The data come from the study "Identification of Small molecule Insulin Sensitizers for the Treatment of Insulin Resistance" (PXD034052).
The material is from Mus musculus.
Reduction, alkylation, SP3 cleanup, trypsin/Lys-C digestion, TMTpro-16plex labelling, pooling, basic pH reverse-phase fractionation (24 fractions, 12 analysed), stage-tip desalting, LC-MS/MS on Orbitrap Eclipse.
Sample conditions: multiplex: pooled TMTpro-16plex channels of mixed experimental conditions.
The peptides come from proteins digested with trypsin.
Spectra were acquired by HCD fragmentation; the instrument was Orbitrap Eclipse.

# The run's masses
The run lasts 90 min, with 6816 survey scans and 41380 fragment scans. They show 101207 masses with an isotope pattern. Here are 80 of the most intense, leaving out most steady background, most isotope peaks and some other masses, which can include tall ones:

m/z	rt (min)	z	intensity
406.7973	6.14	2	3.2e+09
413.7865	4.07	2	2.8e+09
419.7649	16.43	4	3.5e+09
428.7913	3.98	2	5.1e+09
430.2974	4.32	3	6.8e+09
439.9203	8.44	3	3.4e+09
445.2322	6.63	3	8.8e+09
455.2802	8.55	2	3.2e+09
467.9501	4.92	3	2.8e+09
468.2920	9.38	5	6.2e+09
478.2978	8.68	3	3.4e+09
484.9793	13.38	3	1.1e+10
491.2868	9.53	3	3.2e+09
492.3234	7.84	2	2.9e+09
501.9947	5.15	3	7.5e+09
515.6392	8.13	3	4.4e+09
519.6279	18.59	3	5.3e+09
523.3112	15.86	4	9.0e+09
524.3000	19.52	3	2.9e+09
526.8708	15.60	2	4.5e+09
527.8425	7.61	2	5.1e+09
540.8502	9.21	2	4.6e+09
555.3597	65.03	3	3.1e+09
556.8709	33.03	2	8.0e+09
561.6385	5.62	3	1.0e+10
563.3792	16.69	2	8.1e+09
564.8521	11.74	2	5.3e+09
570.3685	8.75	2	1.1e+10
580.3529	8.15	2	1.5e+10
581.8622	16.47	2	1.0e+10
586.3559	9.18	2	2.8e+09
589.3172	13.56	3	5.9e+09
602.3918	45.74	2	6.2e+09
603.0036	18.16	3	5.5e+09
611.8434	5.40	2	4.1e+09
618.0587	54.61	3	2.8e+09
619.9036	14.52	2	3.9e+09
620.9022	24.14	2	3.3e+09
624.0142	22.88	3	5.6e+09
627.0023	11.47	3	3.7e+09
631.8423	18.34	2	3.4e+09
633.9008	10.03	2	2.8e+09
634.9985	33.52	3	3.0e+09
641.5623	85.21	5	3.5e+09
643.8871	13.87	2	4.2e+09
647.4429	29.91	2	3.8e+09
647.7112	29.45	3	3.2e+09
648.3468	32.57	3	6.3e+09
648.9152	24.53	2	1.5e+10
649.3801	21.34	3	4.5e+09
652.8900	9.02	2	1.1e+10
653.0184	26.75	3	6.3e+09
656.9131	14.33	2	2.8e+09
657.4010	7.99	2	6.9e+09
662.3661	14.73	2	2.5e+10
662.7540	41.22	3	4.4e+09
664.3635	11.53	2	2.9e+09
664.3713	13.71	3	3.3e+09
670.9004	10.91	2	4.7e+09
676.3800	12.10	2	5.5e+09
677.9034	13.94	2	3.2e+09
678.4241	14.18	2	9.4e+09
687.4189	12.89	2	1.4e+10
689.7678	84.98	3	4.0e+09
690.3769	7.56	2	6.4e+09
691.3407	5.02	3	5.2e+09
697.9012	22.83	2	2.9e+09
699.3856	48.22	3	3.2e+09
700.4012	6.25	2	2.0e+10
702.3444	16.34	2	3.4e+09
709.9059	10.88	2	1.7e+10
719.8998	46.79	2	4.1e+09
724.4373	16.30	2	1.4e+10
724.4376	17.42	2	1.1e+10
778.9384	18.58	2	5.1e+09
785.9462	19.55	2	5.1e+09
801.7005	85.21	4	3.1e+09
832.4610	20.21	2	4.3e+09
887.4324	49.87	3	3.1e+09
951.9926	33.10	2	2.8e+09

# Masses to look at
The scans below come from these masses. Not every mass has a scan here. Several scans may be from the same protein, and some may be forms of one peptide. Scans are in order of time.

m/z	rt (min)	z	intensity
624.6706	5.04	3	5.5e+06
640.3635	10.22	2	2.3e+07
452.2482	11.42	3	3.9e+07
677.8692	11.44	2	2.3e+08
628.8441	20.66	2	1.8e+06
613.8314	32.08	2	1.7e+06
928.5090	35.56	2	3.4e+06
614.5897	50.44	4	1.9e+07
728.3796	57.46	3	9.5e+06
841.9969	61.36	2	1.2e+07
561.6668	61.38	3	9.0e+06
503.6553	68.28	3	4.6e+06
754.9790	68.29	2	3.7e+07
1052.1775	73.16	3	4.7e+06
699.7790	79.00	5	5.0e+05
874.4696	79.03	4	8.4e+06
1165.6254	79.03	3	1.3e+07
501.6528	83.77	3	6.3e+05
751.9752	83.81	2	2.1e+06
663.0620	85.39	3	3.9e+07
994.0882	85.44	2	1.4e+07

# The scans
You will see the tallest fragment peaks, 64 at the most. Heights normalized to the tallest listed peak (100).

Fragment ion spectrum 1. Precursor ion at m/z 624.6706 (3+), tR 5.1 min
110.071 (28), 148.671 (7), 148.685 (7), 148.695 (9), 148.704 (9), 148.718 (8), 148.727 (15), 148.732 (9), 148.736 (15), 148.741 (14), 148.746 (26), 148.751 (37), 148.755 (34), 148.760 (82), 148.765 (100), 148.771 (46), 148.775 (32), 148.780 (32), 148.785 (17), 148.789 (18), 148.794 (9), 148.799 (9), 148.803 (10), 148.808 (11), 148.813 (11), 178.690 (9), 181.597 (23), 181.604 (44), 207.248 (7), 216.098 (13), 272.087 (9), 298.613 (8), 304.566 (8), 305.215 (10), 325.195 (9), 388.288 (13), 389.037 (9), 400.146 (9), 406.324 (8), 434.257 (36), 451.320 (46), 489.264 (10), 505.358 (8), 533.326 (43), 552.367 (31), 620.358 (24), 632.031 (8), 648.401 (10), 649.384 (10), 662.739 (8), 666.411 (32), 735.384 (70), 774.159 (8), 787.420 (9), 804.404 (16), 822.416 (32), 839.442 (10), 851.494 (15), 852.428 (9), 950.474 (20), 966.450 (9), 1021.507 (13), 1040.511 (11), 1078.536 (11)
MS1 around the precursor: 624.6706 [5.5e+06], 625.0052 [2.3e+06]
Interpretation: [TMTpro]-EVSDSQAGQNTK[TMTpro]
Probability correct: 99%
Labelled peaks:
735.384: b4
451.320: y1
533.326: b2
434.257: b1
822.416: b5
666.411: y3
552.367: y2
620.358: b3
950.474: b6
804.404: b5-H2O
851.494: y5
1021.507: b7
1078.536: b8
649.384: y3-NH3
648.401: y3-H2O
305.215: tag ion
325.195: y3-NH3(2+)

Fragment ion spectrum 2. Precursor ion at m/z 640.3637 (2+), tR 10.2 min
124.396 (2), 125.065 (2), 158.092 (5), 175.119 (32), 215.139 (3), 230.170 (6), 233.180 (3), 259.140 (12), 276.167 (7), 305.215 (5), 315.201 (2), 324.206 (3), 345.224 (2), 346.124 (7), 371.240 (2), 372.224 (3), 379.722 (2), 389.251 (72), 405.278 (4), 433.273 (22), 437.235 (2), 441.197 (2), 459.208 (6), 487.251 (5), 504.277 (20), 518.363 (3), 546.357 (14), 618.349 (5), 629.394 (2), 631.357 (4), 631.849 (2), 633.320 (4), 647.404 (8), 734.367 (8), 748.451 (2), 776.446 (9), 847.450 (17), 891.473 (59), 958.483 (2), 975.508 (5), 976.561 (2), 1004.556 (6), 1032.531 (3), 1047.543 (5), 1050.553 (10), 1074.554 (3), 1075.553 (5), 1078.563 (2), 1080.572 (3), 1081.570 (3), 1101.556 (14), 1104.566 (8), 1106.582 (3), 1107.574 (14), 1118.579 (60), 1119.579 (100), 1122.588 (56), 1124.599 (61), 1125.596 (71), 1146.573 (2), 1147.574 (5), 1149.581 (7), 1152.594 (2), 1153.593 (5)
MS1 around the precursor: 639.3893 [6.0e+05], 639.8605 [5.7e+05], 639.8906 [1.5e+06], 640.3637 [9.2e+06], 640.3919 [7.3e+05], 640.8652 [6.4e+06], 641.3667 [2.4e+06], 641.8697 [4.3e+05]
Interpretation: [TMTpro]-QLTEDITR
Probability correct: 99%
Labelled peaks:
389.251: y3
891.473: b5
175.119: y1
433.273: b1
504.277: y4
847.450: y7
546.357: b2
259.140: y2-NH3
776.446: b4
647.404: b3
734.367: y6
346.124: int TED
276.167: y2
459.208: int LTED
1004.556: b6
158.092: y1-NH3
487.251: y4-NH3
305.215: tag ion
405.278: a1
633.320: y5
631.357: precursor-H2O(2+)
372.224: y3-NH3
518.363: a2
371.240: y3-H2O
748.451: a4
629.394: b3-H2O
976.561: a6
631.849: precursor-NH3(2+)

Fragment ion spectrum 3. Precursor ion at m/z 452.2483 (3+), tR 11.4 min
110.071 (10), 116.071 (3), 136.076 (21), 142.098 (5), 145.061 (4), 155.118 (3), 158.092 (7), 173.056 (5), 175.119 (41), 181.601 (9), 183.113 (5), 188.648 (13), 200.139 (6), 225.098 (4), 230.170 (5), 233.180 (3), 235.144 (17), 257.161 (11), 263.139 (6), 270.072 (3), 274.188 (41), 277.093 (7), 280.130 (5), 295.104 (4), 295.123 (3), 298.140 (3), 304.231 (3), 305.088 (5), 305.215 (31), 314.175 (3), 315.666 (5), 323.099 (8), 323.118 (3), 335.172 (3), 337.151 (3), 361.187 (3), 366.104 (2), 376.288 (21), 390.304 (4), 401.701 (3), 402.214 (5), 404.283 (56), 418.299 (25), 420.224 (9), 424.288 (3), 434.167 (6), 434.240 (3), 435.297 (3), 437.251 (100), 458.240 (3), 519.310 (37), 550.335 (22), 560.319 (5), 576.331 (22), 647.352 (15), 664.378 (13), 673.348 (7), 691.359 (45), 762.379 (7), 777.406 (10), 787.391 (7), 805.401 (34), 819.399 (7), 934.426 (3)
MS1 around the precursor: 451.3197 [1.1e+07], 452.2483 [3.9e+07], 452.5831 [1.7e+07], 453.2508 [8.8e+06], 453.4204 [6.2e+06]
Interpretation: [TMTpro]-VDGDNIYVR
Probability correct: 99%
Labelled peaks:
437.251: y3
404.283: b1
691.359: b4
175.119: y1
274.188: y2
519.310: b2
805.401: b5
305.215: tag ion
550.335: y4
576.331: b3
136.076: Imm-Y
376.288: a1
235.144: int YV-CO
647.352: y5-NH3
664.378: y5
257.161: y2-NH3
777.406: a5
420.224: y3-NH3
787.391: b5-H2O
762.379: y6-NH3
673.348: b4-H2O
158.092: y1-NH3
819.399: y7-NH3
263.139: int YV
173.056: int DG
145.061: int DG-CO
934.426: y8-NH3

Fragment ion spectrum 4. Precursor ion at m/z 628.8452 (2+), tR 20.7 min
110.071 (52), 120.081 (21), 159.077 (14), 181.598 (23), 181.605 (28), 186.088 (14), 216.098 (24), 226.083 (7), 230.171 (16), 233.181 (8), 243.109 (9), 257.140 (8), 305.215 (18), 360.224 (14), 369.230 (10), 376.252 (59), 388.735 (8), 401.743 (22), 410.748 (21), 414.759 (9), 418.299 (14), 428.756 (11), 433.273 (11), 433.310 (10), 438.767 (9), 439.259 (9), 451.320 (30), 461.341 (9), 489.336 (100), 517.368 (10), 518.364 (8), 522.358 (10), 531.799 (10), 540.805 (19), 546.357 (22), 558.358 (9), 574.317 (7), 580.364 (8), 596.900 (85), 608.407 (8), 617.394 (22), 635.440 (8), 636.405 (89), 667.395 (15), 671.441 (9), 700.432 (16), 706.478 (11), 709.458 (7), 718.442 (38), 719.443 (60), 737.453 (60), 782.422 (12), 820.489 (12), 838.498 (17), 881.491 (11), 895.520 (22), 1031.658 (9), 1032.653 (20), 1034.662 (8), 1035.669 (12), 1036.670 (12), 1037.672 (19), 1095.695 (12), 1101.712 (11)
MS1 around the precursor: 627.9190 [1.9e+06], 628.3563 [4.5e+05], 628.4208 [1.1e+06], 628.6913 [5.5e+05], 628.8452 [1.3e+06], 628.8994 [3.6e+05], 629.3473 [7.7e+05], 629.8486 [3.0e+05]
Interpretation: [TMTpro]-AIFTTGQGAS
Probability correct: 99%
Labelled peaks:
489.336: b2
636.405: b3
719.443: b4-H2O
737.453: b4
376.252: b1
216.098: y3-H2O
895.520: b6
120.081: Imm-F
305.215: tag ion
838.498: b5
159.077: y2-H2O
820.489: b5-H2O
461.341: a2
243.109: int GQG
608.407: a3
709.458: a4

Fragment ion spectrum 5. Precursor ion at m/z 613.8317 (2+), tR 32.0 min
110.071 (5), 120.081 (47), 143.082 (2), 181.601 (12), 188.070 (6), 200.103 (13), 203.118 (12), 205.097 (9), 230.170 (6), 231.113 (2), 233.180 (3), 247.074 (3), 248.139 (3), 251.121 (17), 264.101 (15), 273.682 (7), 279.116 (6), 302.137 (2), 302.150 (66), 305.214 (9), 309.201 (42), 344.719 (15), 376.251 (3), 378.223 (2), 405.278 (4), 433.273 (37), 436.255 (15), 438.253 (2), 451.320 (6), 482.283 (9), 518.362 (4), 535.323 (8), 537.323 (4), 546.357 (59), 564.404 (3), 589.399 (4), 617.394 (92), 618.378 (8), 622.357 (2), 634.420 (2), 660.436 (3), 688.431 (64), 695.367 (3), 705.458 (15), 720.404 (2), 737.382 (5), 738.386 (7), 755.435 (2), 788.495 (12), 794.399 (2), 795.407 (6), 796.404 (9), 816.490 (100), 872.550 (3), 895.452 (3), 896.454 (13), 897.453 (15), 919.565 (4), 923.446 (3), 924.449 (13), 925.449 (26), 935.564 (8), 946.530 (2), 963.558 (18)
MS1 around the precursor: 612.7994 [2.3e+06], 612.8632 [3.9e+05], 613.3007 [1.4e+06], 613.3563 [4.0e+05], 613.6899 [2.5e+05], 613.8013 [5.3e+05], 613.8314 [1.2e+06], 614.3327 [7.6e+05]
Interpretation: [TMTpro]-QLAAQFMN
Probability correct: 99%
Labelled peaks:
816.490: b5
617.394: b3
688.431: b4
546.357: b2
120.081: Imm-F
433.273: b1
963.558: b6
251.121: int FM-CO
264.101: y2
200.103: int AQ
788.495: a5
305.214: tag ion
935.564: a6
279.116: int FM
589.399: a3
518.362: a2
405.278: a1
660.436: a4
247.074: y2-NH3
143.082: int AA
946.530: b6-NH3

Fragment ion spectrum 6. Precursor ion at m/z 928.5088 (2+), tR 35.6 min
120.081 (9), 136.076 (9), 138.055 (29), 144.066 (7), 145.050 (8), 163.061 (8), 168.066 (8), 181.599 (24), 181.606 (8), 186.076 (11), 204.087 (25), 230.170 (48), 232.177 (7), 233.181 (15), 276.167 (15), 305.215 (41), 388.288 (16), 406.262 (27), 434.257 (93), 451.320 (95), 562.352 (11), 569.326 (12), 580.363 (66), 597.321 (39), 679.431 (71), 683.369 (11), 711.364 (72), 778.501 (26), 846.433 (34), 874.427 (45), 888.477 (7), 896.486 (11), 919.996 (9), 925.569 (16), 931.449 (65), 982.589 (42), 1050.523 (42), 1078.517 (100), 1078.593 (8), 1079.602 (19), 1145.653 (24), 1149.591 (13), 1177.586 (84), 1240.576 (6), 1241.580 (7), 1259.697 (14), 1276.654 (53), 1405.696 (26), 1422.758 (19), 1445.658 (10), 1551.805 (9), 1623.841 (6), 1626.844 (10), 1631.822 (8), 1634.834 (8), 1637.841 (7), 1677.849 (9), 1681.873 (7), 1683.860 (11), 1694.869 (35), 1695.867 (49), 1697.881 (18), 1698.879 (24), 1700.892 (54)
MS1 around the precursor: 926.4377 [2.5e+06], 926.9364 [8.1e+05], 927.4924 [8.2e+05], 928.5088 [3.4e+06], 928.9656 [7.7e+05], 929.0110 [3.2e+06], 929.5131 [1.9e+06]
Interpretation: [TMTpro]-EYNYGFVVEK[TMTpro]
Probability correct: 99%
Labelled peaks:
1078.517: b6
451.320: y1
434.257: b1
1177.586: b7
711.364: b3
679.431: y3
580.363: y2
931.449: b5
1276.654: b8
874.427: b4
982.589: y6
1050.523: a6
305.215: tag ion
597.321: b2
846.433: a4
406.262: a1
778.501: y4
1405.696: b9
1145.653: y7
1422.758: y9
925.569: y5
1259.697: y8
1149.591: a7
569.326: a2
683.369: a3
562.352: y2-H2O
136.076: Imm-Y
120.081: Imm-F
919.996: precursor-NH3(2+)

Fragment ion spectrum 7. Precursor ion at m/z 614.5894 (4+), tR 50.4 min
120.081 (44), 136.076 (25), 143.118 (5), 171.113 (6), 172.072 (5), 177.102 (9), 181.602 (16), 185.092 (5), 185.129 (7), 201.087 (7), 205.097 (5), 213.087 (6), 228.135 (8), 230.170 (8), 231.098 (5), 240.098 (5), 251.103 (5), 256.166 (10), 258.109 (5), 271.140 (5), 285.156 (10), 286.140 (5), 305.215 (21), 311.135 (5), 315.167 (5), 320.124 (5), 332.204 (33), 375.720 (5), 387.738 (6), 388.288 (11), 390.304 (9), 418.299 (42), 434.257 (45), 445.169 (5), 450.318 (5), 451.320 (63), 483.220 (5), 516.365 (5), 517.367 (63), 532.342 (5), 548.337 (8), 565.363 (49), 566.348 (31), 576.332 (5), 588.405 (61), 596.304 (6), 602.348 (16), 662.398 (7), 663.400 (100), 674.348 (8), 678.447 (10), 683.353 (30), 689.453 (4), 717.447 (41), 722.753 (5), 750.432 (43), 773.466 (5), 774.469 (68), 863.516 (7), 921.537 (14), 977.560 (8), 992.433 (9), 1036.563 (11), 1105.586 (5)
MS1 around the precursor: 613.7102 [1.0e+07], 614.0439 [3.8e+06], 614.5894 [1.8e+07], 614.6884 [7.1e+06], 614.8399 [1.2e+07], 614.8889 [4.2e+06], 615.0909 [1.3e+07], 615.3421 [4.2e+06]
Interpretation: [TMTpro]-LVAEGFDSANGINISPDK[TMTpro]
Probability correct: 99%
Labelled peaks:
663.400: y3
774.469: b5
517.367: b2
451.320: y1
588.405: b3
120.081: Imm-F
750.432: y4
418.299: b1
717.447: b4
332.204: y3(2+)
566.348: y2
305.215: tag ion
921.537: b6
1036.563: b7
285.156: int NGI
390.304: a1
177.102: int GF-CO
977.560: y6
548.337: y2-H2O
228.135: int IN
201.087: int AE
863.516: y5
171.113: int VA
213.087: int PD
172.072: int NG
205.097: int GF
375.720: y4(2+)
185.092: int SP
315.167: int NIS
240.098: int AEG-H2O
258.109: int AEG
1105.586: b8-H2O
320.124: int GFD
143.118: int VA-CO
689.453: a4

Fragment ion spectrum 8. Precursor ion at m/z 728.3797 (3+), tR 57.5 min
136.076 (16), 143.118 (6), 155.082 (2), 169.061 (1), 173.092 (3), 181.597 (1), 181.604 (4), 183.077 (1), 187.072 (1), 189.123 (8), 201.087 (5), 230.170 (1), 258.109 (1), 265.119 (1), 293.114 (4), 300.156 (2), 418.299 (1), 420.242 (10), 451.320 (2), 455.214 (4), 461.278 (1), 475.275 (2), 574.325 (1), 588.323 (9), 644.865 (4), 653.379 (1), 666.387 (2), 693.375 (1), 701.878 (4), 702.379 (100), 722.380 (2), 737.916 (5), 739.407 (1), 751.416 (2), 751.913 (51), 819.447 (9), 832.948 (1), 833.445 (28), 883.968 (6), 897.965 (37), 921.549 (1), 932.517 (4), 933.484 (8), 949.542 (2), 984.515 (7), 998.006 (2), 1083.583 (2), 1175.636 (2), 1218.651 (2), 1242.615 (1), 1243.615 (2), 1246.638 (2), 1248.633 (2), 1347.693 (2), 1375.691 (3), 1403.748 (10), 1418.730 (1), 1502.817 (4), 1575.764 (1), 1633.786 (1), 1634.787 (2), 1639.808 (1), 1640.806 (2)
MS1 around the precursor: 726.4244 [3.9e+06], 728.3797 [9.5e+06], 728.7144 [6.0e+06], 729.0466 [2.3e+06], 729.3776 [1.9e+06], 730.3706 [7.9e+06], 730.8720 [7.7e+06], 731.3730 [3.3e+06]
Interpretation: [TMTpro]-DYRPIPELDVYEAEGL
Probability correct: 99%
Labelled peaks:
702.379: b9(2+)
751.913: b10(2+)
897.965: b12(2+)
833.445: b11(2+)
136.076: Imm-Y
420.242: b1
1403.748: b9
588.323: b7(2+)
189.123: y2
933.484: b13(2+)
201.087: int EA
293.114: int YE
1502.817: b10
644.865: b8(2+)
932.517: b5-NH3
455.214: int PELD
173.092: int EA-CO
475.275: b5(2+)
300.156: y3-H2O
949.542: b5
1175.636: b7
722.380: precursor-H2O(3+)
998.006: b14(2+)
693.375: b9-H2O(2+)
258.109: int AEG
265.119: int YE-CO
739.407: b3
183.077: int EA-H2O
187.072: int EG
921.549: a5
169.061: int EG-H2O

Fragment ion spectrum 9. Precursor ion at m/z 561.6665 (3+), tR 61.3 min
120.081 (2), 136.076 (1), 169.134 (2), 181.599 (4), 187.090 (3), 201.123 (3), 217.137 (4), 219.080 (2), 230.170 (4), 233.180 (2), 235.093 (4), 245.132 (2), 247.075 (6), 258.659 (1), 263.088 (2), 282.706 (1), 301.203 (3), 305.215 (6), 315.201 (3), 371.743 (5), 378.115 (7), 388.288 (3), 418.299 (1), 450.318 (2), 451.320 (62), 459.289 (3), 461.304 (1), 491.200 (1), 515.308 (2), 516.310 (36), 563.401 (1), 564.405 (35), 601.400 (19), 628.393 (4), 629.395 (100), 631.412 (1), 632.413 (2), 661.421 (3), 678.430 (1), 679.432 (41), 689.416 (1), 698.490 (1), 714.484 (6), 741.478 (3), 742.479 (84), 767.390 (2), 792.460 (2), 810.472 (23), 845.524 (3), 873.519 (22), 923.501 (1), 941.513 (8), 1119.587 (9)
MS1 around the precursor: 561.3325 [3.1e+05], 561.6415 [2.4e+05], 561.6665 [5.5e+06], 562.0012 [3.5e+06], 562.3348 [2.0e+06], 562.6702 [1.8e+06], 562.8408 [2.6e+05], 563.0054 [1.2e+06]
Interpretation: [TMTpro]-PGGILMMDLK[TMTpro]
Probability correct: 99%
Labelled peaks:
629.395: b4
742.479: b5
451.320: y1
679.432: y3
516.310: b3
564.405: y2
810.472: y4
873.519: b6
601.400: a4
1119.587: b8
941.513: y5
378.115: int MMD
305.215: tag ion
247.075: int MD
714.484: a5
235.093: int MM-CO
217.137: int LM-CO
459.289: b2
845.524: a6
661.421: y3-H2O
245.132: int LM
792.460: y4-H2O
263.088: int MM
219.080: int MD-CO
491.200: int LMMD
282.706: y2(2+)
923.501: y5-H2O

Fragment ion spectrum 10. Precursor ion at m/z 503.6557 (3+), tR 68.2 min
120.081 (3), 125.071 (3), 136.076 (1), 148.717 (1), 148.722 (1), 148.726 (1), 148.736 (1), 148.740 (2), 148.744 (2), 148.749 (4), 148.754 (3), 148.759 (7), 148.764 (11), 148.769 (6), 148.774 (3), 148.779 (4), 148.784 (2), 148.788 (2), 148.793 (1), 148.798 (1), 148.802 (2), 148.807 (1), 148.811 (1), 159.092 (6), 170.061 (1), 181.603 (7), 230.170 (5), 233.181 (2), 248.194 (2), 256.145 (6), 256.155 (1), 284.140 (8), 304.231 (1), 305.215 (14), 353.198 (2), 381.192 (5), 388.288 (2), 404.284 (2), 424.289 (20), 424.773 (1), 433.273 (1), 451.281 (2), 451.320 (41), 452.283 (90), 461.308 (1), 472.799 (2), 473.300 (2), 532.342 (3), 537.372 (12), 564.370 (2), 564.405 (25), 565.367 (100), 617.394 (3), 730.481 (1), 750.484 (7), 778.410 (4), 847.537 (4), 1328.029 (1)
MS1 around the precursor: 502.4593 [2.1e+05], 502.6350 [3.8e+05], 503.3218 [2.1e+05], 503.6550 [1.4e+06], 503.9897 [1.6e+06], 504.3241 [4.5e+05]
Interpretation: [TMTpro]-FIPPWLK[TMTpro]
Probability correct: 99%
Labelled peaks:
565.367: b2
452.283: b1
451.320: y1
564.405: y2
424.289: a1
305.215: tag ion
537.372: a2
284.140: int PW
750.484: y3
159.092: Imm-W
256.145: int PW-CO
381.192: int PPW
847.537: y4
120.081: Imm-F
472.799: y5(2+)

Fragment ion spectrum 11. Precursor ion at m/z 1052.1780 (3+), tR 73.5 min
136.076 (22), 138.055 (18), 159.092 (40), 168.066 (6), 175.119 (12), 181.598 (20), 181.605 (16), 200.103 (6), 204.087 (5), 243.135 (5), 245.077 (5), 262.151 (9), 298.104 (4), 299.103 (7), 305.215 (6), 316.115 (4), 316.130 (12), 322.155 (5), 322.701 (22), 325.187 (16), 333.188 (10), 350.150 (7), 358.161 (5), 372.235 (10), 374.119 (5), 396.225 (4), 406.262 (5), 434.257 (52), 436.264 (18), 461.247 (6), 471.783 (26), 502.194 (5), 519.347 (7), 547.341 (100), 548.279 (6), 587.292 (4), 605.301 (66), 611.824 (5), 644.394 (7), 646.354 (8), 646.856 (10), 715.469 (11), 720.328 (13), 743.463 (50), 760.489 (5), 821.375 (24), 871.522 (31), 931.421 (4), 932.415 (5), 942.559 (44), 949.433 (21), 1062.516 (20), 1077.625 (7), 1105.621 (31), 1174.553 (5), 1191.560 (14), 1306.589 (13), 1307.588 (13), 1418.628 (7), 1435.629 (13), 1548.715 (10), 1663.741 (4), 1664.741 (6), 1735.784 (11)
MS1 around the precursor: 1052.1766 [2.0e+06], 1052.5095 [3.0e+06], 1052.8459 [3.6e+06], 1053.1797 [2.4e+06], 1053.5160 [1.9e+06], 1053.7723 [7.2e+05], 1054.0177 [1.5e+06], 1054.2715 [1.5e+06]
Interpretation: [TMTpro]-ELPVQAYWEADLEDELQTDGSQASR
Probability correct: 99%
Labelled peaks:
547.341: b2
605.301: y6
434.257: b1
743.463: b4
942.559: b6
159.092: Imm-W
871.522: b5
1105.621: b7
821.375: y8
136.076: Imm-Y
949.433: y9
1062.516: y10
325.187: int PVQ
1191.560: y11
1307.588: y12 iso1
1435.629: y13
1306.589: y12
720.328: y7
175.119: y1
316.130: int WE
715.469: a4
333.188: y3
1548.715: y14
262.151: y2
1077.625: a7
350.150: int YW
644.394: b3
519.347: a2
305.215: tag ion
461.247: y4
1664.741: y15 iso1
548.279: y5
200.103: int QA
245.077: int ED
322.155: int YW-CO
502.194: int WEAD
243.135: int LE
374.119: int EDE
406.262: a1
358.161: int DLE
932.415: y17(2+)
396.225: int PVQA
931.421: y9-H2O
316.115: int EAD
298.104: int EAD-H2O
587.292: y6-H2O
1663.741: y15

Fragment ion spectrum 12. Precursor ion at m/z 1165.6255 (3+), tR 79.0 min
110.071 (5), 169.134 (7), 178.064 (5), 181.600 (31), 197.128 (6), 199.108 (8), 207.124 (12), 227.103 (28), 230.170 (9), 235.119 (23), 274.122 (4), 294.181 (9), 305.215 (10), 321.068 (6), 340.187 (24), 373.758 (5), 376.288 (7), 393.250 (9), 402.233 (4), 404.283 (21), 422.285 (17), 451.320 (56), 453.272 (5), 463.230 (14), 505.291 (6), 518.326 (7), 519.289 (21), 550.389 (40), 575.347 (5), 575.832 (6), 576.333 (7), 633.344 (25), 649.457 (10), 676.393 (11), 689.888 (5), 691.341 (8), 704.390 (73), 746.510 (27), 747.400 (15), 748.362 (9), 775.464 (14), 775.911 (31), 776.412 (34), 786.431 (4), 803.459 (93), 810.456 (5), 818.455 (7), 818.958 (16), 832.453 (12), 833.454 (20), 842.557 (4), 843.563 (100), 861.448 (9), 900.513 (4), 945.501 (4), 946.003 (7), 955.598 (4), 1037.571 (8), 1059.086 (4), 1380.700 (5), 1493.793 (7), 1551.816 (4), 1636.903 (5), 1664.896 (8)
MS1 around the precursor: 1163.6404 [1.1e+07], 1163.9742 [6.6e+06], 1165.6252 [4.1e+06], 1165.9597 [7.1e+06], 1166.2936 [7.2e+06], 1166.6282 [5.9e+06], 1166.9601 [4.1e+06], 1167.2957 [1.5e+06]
Interpretation: [TMTpro]-VNGEVPHLDLDGLPEIIC[Carbamidomethyl]C[Carbamidomethyl]SEPPVVK[TMTpro]
Probability correct: 99%
Labelled peaks:
843.563: y5
803.459: b5
704.390: b4
451.320: y1
550.389: y2
776.412: b12(2+) iso1
775.911: b12(2+)
227.103: int PE
746.510: y4
633.344: b9(2+)
340.187: int LPE
235.119: int PH
519.289: b7(2+)
404.283: b1
422.285: y5(2+)
747.400: b11(2+)
775.464: a5
463.230: int EVPH
832.453: b13(2+)
207.124: int PH-CO
676.393: a4
649.457: y3
305.215: tag ion
393.250: int PPVV
294.181: int PPV
199.108: int PE-CO
1037.571: b7
691.341: int PHLDLD
376.288: a1
576.333: b8(2+) iso1
169.134: int VP-CO
1493.793: b11
518.326: b2
946.003: b15(2+) iso1
197.128: int VP
575.832: b8(2+)
321.068: int C[Carbamidomethyl]C[Carbamidomethyl]
575.347: b3
689.888: b10(2+)
453.272: int LPEI
110.071: Imm-H
373.758: y4(2+)
945.501: b15(2+)
274.122: int IC[Carbamidomethyl]
900.513: b6
786.431: b5-NH3

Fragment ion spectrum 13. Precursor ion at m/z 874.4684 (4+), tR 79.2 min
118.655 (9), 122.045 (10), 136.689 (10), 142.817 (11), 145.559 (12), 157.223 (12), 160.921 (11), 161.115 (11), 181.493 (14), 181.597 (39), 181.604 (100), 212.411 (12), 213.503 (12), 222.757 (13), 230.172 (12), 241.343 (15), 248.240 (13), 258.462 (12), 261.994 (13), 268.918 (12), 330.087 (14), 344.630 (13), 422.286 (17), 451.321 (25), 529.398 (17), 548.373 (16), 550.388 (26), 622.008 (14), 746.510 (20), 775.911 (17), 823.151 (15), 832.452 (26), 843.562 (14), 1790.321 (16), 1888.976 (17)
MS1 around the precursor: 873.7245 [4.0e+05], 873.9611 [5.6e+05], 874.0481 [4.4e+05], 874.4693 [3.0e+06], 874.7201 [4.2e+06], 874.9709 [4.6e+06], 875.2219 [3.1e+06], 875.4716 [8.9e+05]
The same neutral mass as scan 12, in a different charge state and at about the same time. The peaks in common include that scan's b12(2+), b13(2+), y1, y2, y4, y5 and y5(2+).
Interpretation: [TMTpro]-VNGEVPHLDLDGLPEIIC[Carbamidomethyl]C[Carbamidomethyl]SEPPVVK[TMTpro]
Probability correct: 60%
Labelled peaks:
832.452: b13(2+)
550.388: y2
451.321: y1
746.510: y4
775.911: b12(2+)
422.286: y5(2+)
843.562: y5

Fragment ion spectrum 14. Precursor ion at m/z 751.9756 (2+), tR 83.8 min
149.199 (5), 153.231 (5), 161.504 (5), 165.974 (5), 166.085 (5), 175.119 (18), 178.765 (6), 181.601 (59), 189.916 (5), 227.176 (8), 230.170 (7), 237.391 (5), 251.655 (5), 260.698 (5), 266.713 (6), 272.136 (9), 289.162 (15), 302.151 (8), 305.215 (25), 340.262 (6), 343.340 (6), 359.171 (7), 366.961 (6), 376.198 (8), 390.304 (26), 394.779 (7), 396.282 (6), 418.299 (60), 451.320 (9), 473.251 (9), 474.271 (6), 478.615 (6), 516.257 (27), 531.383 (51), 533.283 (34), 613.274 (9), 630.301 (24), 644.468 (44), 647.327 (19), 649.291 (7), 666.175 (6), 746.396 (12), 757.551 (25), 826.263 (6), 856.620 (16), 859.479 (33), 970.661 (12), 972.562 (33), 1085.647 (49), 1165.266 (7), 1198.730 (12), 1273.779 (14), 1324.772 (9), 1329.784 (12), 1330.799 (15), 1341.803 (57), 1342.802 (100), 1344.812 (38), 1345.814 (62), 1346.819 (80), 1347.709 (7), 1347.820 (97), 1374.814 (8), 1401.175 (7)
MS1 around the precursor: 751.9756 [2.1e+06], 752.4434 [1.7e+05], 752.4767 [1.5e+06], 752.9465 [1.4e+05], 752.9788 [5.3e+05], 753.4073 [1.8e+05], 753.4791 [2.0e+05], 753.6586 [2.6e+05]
Interpretation: [TMTpro]-LLILVNPFGGR
Probability correct: 99%
Labelled peaks:
418.299: b1
531.383: b2
1085.647: y10
644.468: b3
533.283: y5
972.562: y9
859.479: y8
516.257: y5-NH3
390.304: a1
305.215: tag ion
757.551: b4
630.301: y6-NH3
647.327: y6
175.119: y1
856.620: b5
289.162: y3
970.661: b6
746.396: y7
272.136: y3-NH3
302.151: int PFG
359.171: int NPF
340.262: int LIL

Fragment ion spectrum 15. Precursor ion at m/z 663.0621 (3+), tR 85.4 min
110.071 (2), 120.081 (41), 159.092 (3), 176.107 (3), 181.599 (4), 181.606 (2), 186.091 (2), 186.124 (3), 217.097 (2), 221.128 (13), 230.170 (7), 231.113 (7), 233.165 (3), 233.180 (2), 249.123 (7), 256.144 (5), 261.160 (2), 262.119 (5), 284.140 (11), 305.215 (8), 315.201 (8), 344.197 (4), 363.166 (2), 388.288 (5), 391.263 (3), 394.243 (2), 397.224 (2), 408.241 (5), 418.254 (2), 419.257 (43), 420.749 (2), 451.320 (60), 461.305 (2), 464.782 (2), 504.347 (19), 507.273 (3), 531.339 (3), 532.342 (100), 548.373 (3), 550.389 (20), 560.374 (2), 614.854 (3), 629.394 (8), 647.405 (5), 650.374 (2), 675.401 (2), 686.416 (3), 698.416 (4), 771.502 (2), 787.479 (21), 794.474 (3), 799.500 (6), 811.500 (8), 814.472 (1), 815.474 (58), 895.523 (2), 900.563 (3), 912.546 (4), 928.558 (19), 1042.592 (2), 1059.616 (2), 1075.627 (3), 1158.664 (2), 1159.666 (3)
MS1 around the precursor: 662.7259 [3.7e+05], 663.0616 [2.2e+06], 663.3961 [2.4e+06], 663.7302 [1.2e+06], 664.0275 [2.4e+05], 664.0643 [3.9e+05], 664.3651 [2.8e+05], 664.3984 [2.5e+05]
Interpretation: [TMTpro]-NLPWLFTFNVK[TMTpro]
Probability correct: 99%
Labelled peaks:
532.342: b2
451.320: y1
815.474: b4
419.257: b1
120.081: Imm-F
787.479: a4
550.389: y2
504.347: a2
928.558: b5
221.128: int FT-CO
284.140: int PW
629.394: b3
305.215: tag ion
811.500: y4
249.123: int FT
231.113: int FT-H2O
647.405: y3-NH3
262.119: int FN
256.144: int PW-CO
912.546: y5
159.092: Imm-W
1075.627: b6
900.563: a5
391.263: a1
233.165: int LF-CO
794.474: y4-NH3
397.224: int LPW
363.166: int TFN
1059.616: y6
261.160: int LF
1158.664: b7-H2O
895.523: y5-NH3
1042.592: y6-NH3

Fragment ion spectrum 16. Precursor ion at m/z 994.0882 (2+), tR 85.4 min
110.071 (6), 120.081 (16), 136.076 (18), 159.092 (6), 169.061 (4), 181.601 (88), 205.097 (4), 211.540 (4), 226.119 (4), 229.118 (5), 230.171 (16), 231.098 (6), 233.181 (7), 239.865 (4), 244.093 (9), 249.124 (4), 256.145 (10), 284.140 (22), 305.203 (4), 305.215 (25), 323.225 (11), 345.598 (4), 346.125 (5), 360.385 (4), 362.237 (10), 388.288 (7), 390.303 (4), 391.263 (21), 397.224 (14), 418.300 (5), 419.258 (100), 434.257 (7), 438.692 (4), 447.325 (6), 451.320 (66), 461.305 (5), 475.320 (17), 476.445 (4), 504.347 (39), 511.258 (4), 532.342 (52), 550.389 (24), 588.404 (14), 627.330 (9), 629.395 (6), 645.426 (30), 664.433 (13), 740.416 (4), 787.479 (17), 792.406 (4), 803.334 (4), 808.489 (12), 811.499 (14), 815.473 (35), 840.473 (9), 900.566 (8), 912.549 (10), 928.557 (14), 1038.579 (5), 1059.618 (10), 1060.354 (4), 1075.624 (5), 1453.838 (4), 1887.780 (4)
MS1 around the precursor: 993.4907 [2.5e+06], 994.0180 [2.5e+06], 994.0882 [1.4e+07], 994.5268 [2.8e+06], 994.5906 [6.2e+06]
The same neutral mass as scan 15, in a different charge state and at about the same time. Shared peaks include scan 15's b4, b5, b6, y1, y2, y4, y5 and y6.
Interpretation: [TMTpro]-NLPWLFTFNVK[TMTpro]
Probability correct: 99%
Labelled peaks:
419.258: b1
451.320: y1
532.342: b2
504.347: a2
815.473: b4
305.215: tag ion
550.389: y2
284.140: int PW
391.263: a1
787.479: a4
120.081: Imm-F
397.224: int LPW
811.499: y4
928.557: b5
664.433: y3
1059.618: y6
912.549: y5
256.145: int PW-CO
900.566: a5
159.092: Imm-W
629.395: b3
1075.624: b6
249.124: int FT
792.406: int PWLFTF

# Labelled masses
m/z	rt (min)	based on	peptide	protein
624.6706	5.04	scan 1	[TMTpro]-EVSDSQAGQNTK[TMTpro]	Hirip3
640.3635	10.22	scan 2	[TMTpro]-QLTEDITR	Epb41l2 (or a close relative)
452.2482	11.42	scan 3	[TMTpro]-VDGDNIYVR	Epb41l2
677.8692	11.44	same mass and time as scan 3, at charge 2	[TMTpro]-VDGDNIYVR	Epb41l2
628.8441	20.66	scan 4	[TMTpro]-AIFTTGQGAS	Mcm2
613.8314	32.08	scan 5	[TMTpro]-QLAAQFMN	Bid
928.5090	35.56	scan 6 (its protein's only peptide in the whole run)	[TMTpro]-EYNYGFVVEK[TMTpro]	Mvb12a (rests on one peptide)
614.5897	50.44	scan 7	[TMTpro]-LVAEGFDSANGINISPDK[TMTpro]	Pon2
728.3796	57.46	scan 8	[TMTpro]-DYRPIPELDVYEAEGL	Mcm2
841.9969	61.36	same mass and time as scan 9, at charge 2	[TMTpro]-PGGILMMDLK[TMTpro]	Pon2
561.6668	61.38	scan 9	[TMTpro]-PGGILMMDLK[TMTpro]	Pon2
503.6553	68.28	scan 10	[TMTpro]-FIPPWLK[TMTpro]	Epb41l2
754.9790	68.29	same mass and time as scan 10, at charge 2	[TMTpro]-FIPPWLK[TMTpro]	Epb41l2
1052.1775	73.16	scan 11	[TMTpro]-ELPVQAYWEADLEDELQTDGSQASR	Bid
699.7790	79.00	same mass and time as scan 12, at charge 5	[TMTpro]-VNGEVPHLDLDGLPEIIC[Carbamidomethyl]C[Carbamidomethyl]SEPPVVK[TMTpro]	Epb41l2
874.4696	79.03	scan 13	[TMTpro]-VNGEVPHLDLDGLPEIIC[Carbamidomethyl]C[Carbamidomethyl]SEPPVVK[TMTpro] (uncertain)	Epb41l2, if the peptide is right
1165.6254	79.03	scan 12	[TMTpro]-VNGEVPHLDLDGLPEIIC[Carbamidomethyl]C[Carbamidomethyl]SEPPVVK[TMTpro]	Epb41l2
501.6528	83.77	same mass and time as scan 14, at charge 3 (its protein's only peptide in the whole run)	[TMTpro]-LLILVNPFGGR	Sphk2 (rests on one peptide)
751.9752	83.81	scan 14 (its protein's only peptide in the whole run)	[TMTpro]-LLILVNPFGGR	Sphk2 (rests on one peptide)
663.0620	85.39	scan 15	[TMTpro]-NLPWLFTFNVK[TMTpro]	Epb41l2
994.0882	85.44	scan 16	[TMTpro]-NLPWLFTFNVK[TMTpro]	Epb41l2

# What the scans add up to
- Scans 2, 3, 10, 12, 15 and 16: 5 peptides of Band 4.1-like protein 2 (Epb41l2, O70318). These scans cover residues 76-82, 278-288, 296-303, 600-608 and 832-857 of its 988 residues. 1 of the peptides could also come from a close relative. Scan 13 may belong here too.
- Scans 4 and 8: 2 peptides of DNA replication licensing factor MCM2 (Mcm2, P97310). These scans cover residues 80-95 and 543-552 of its 904 residues.
- Scans 5 and 11: 2 peptides of BH3-interacting domain death agonist (Bid, P70444). These scans cover residues 41-65 and 108-115 of its 195 residues.
- Scans 7 and 9: 2 peptides of Serum paraoxonase/arylesterase 2 (Pon2, Q62086). These scans cover residues 82-91 and 214-231 of its 354 residues.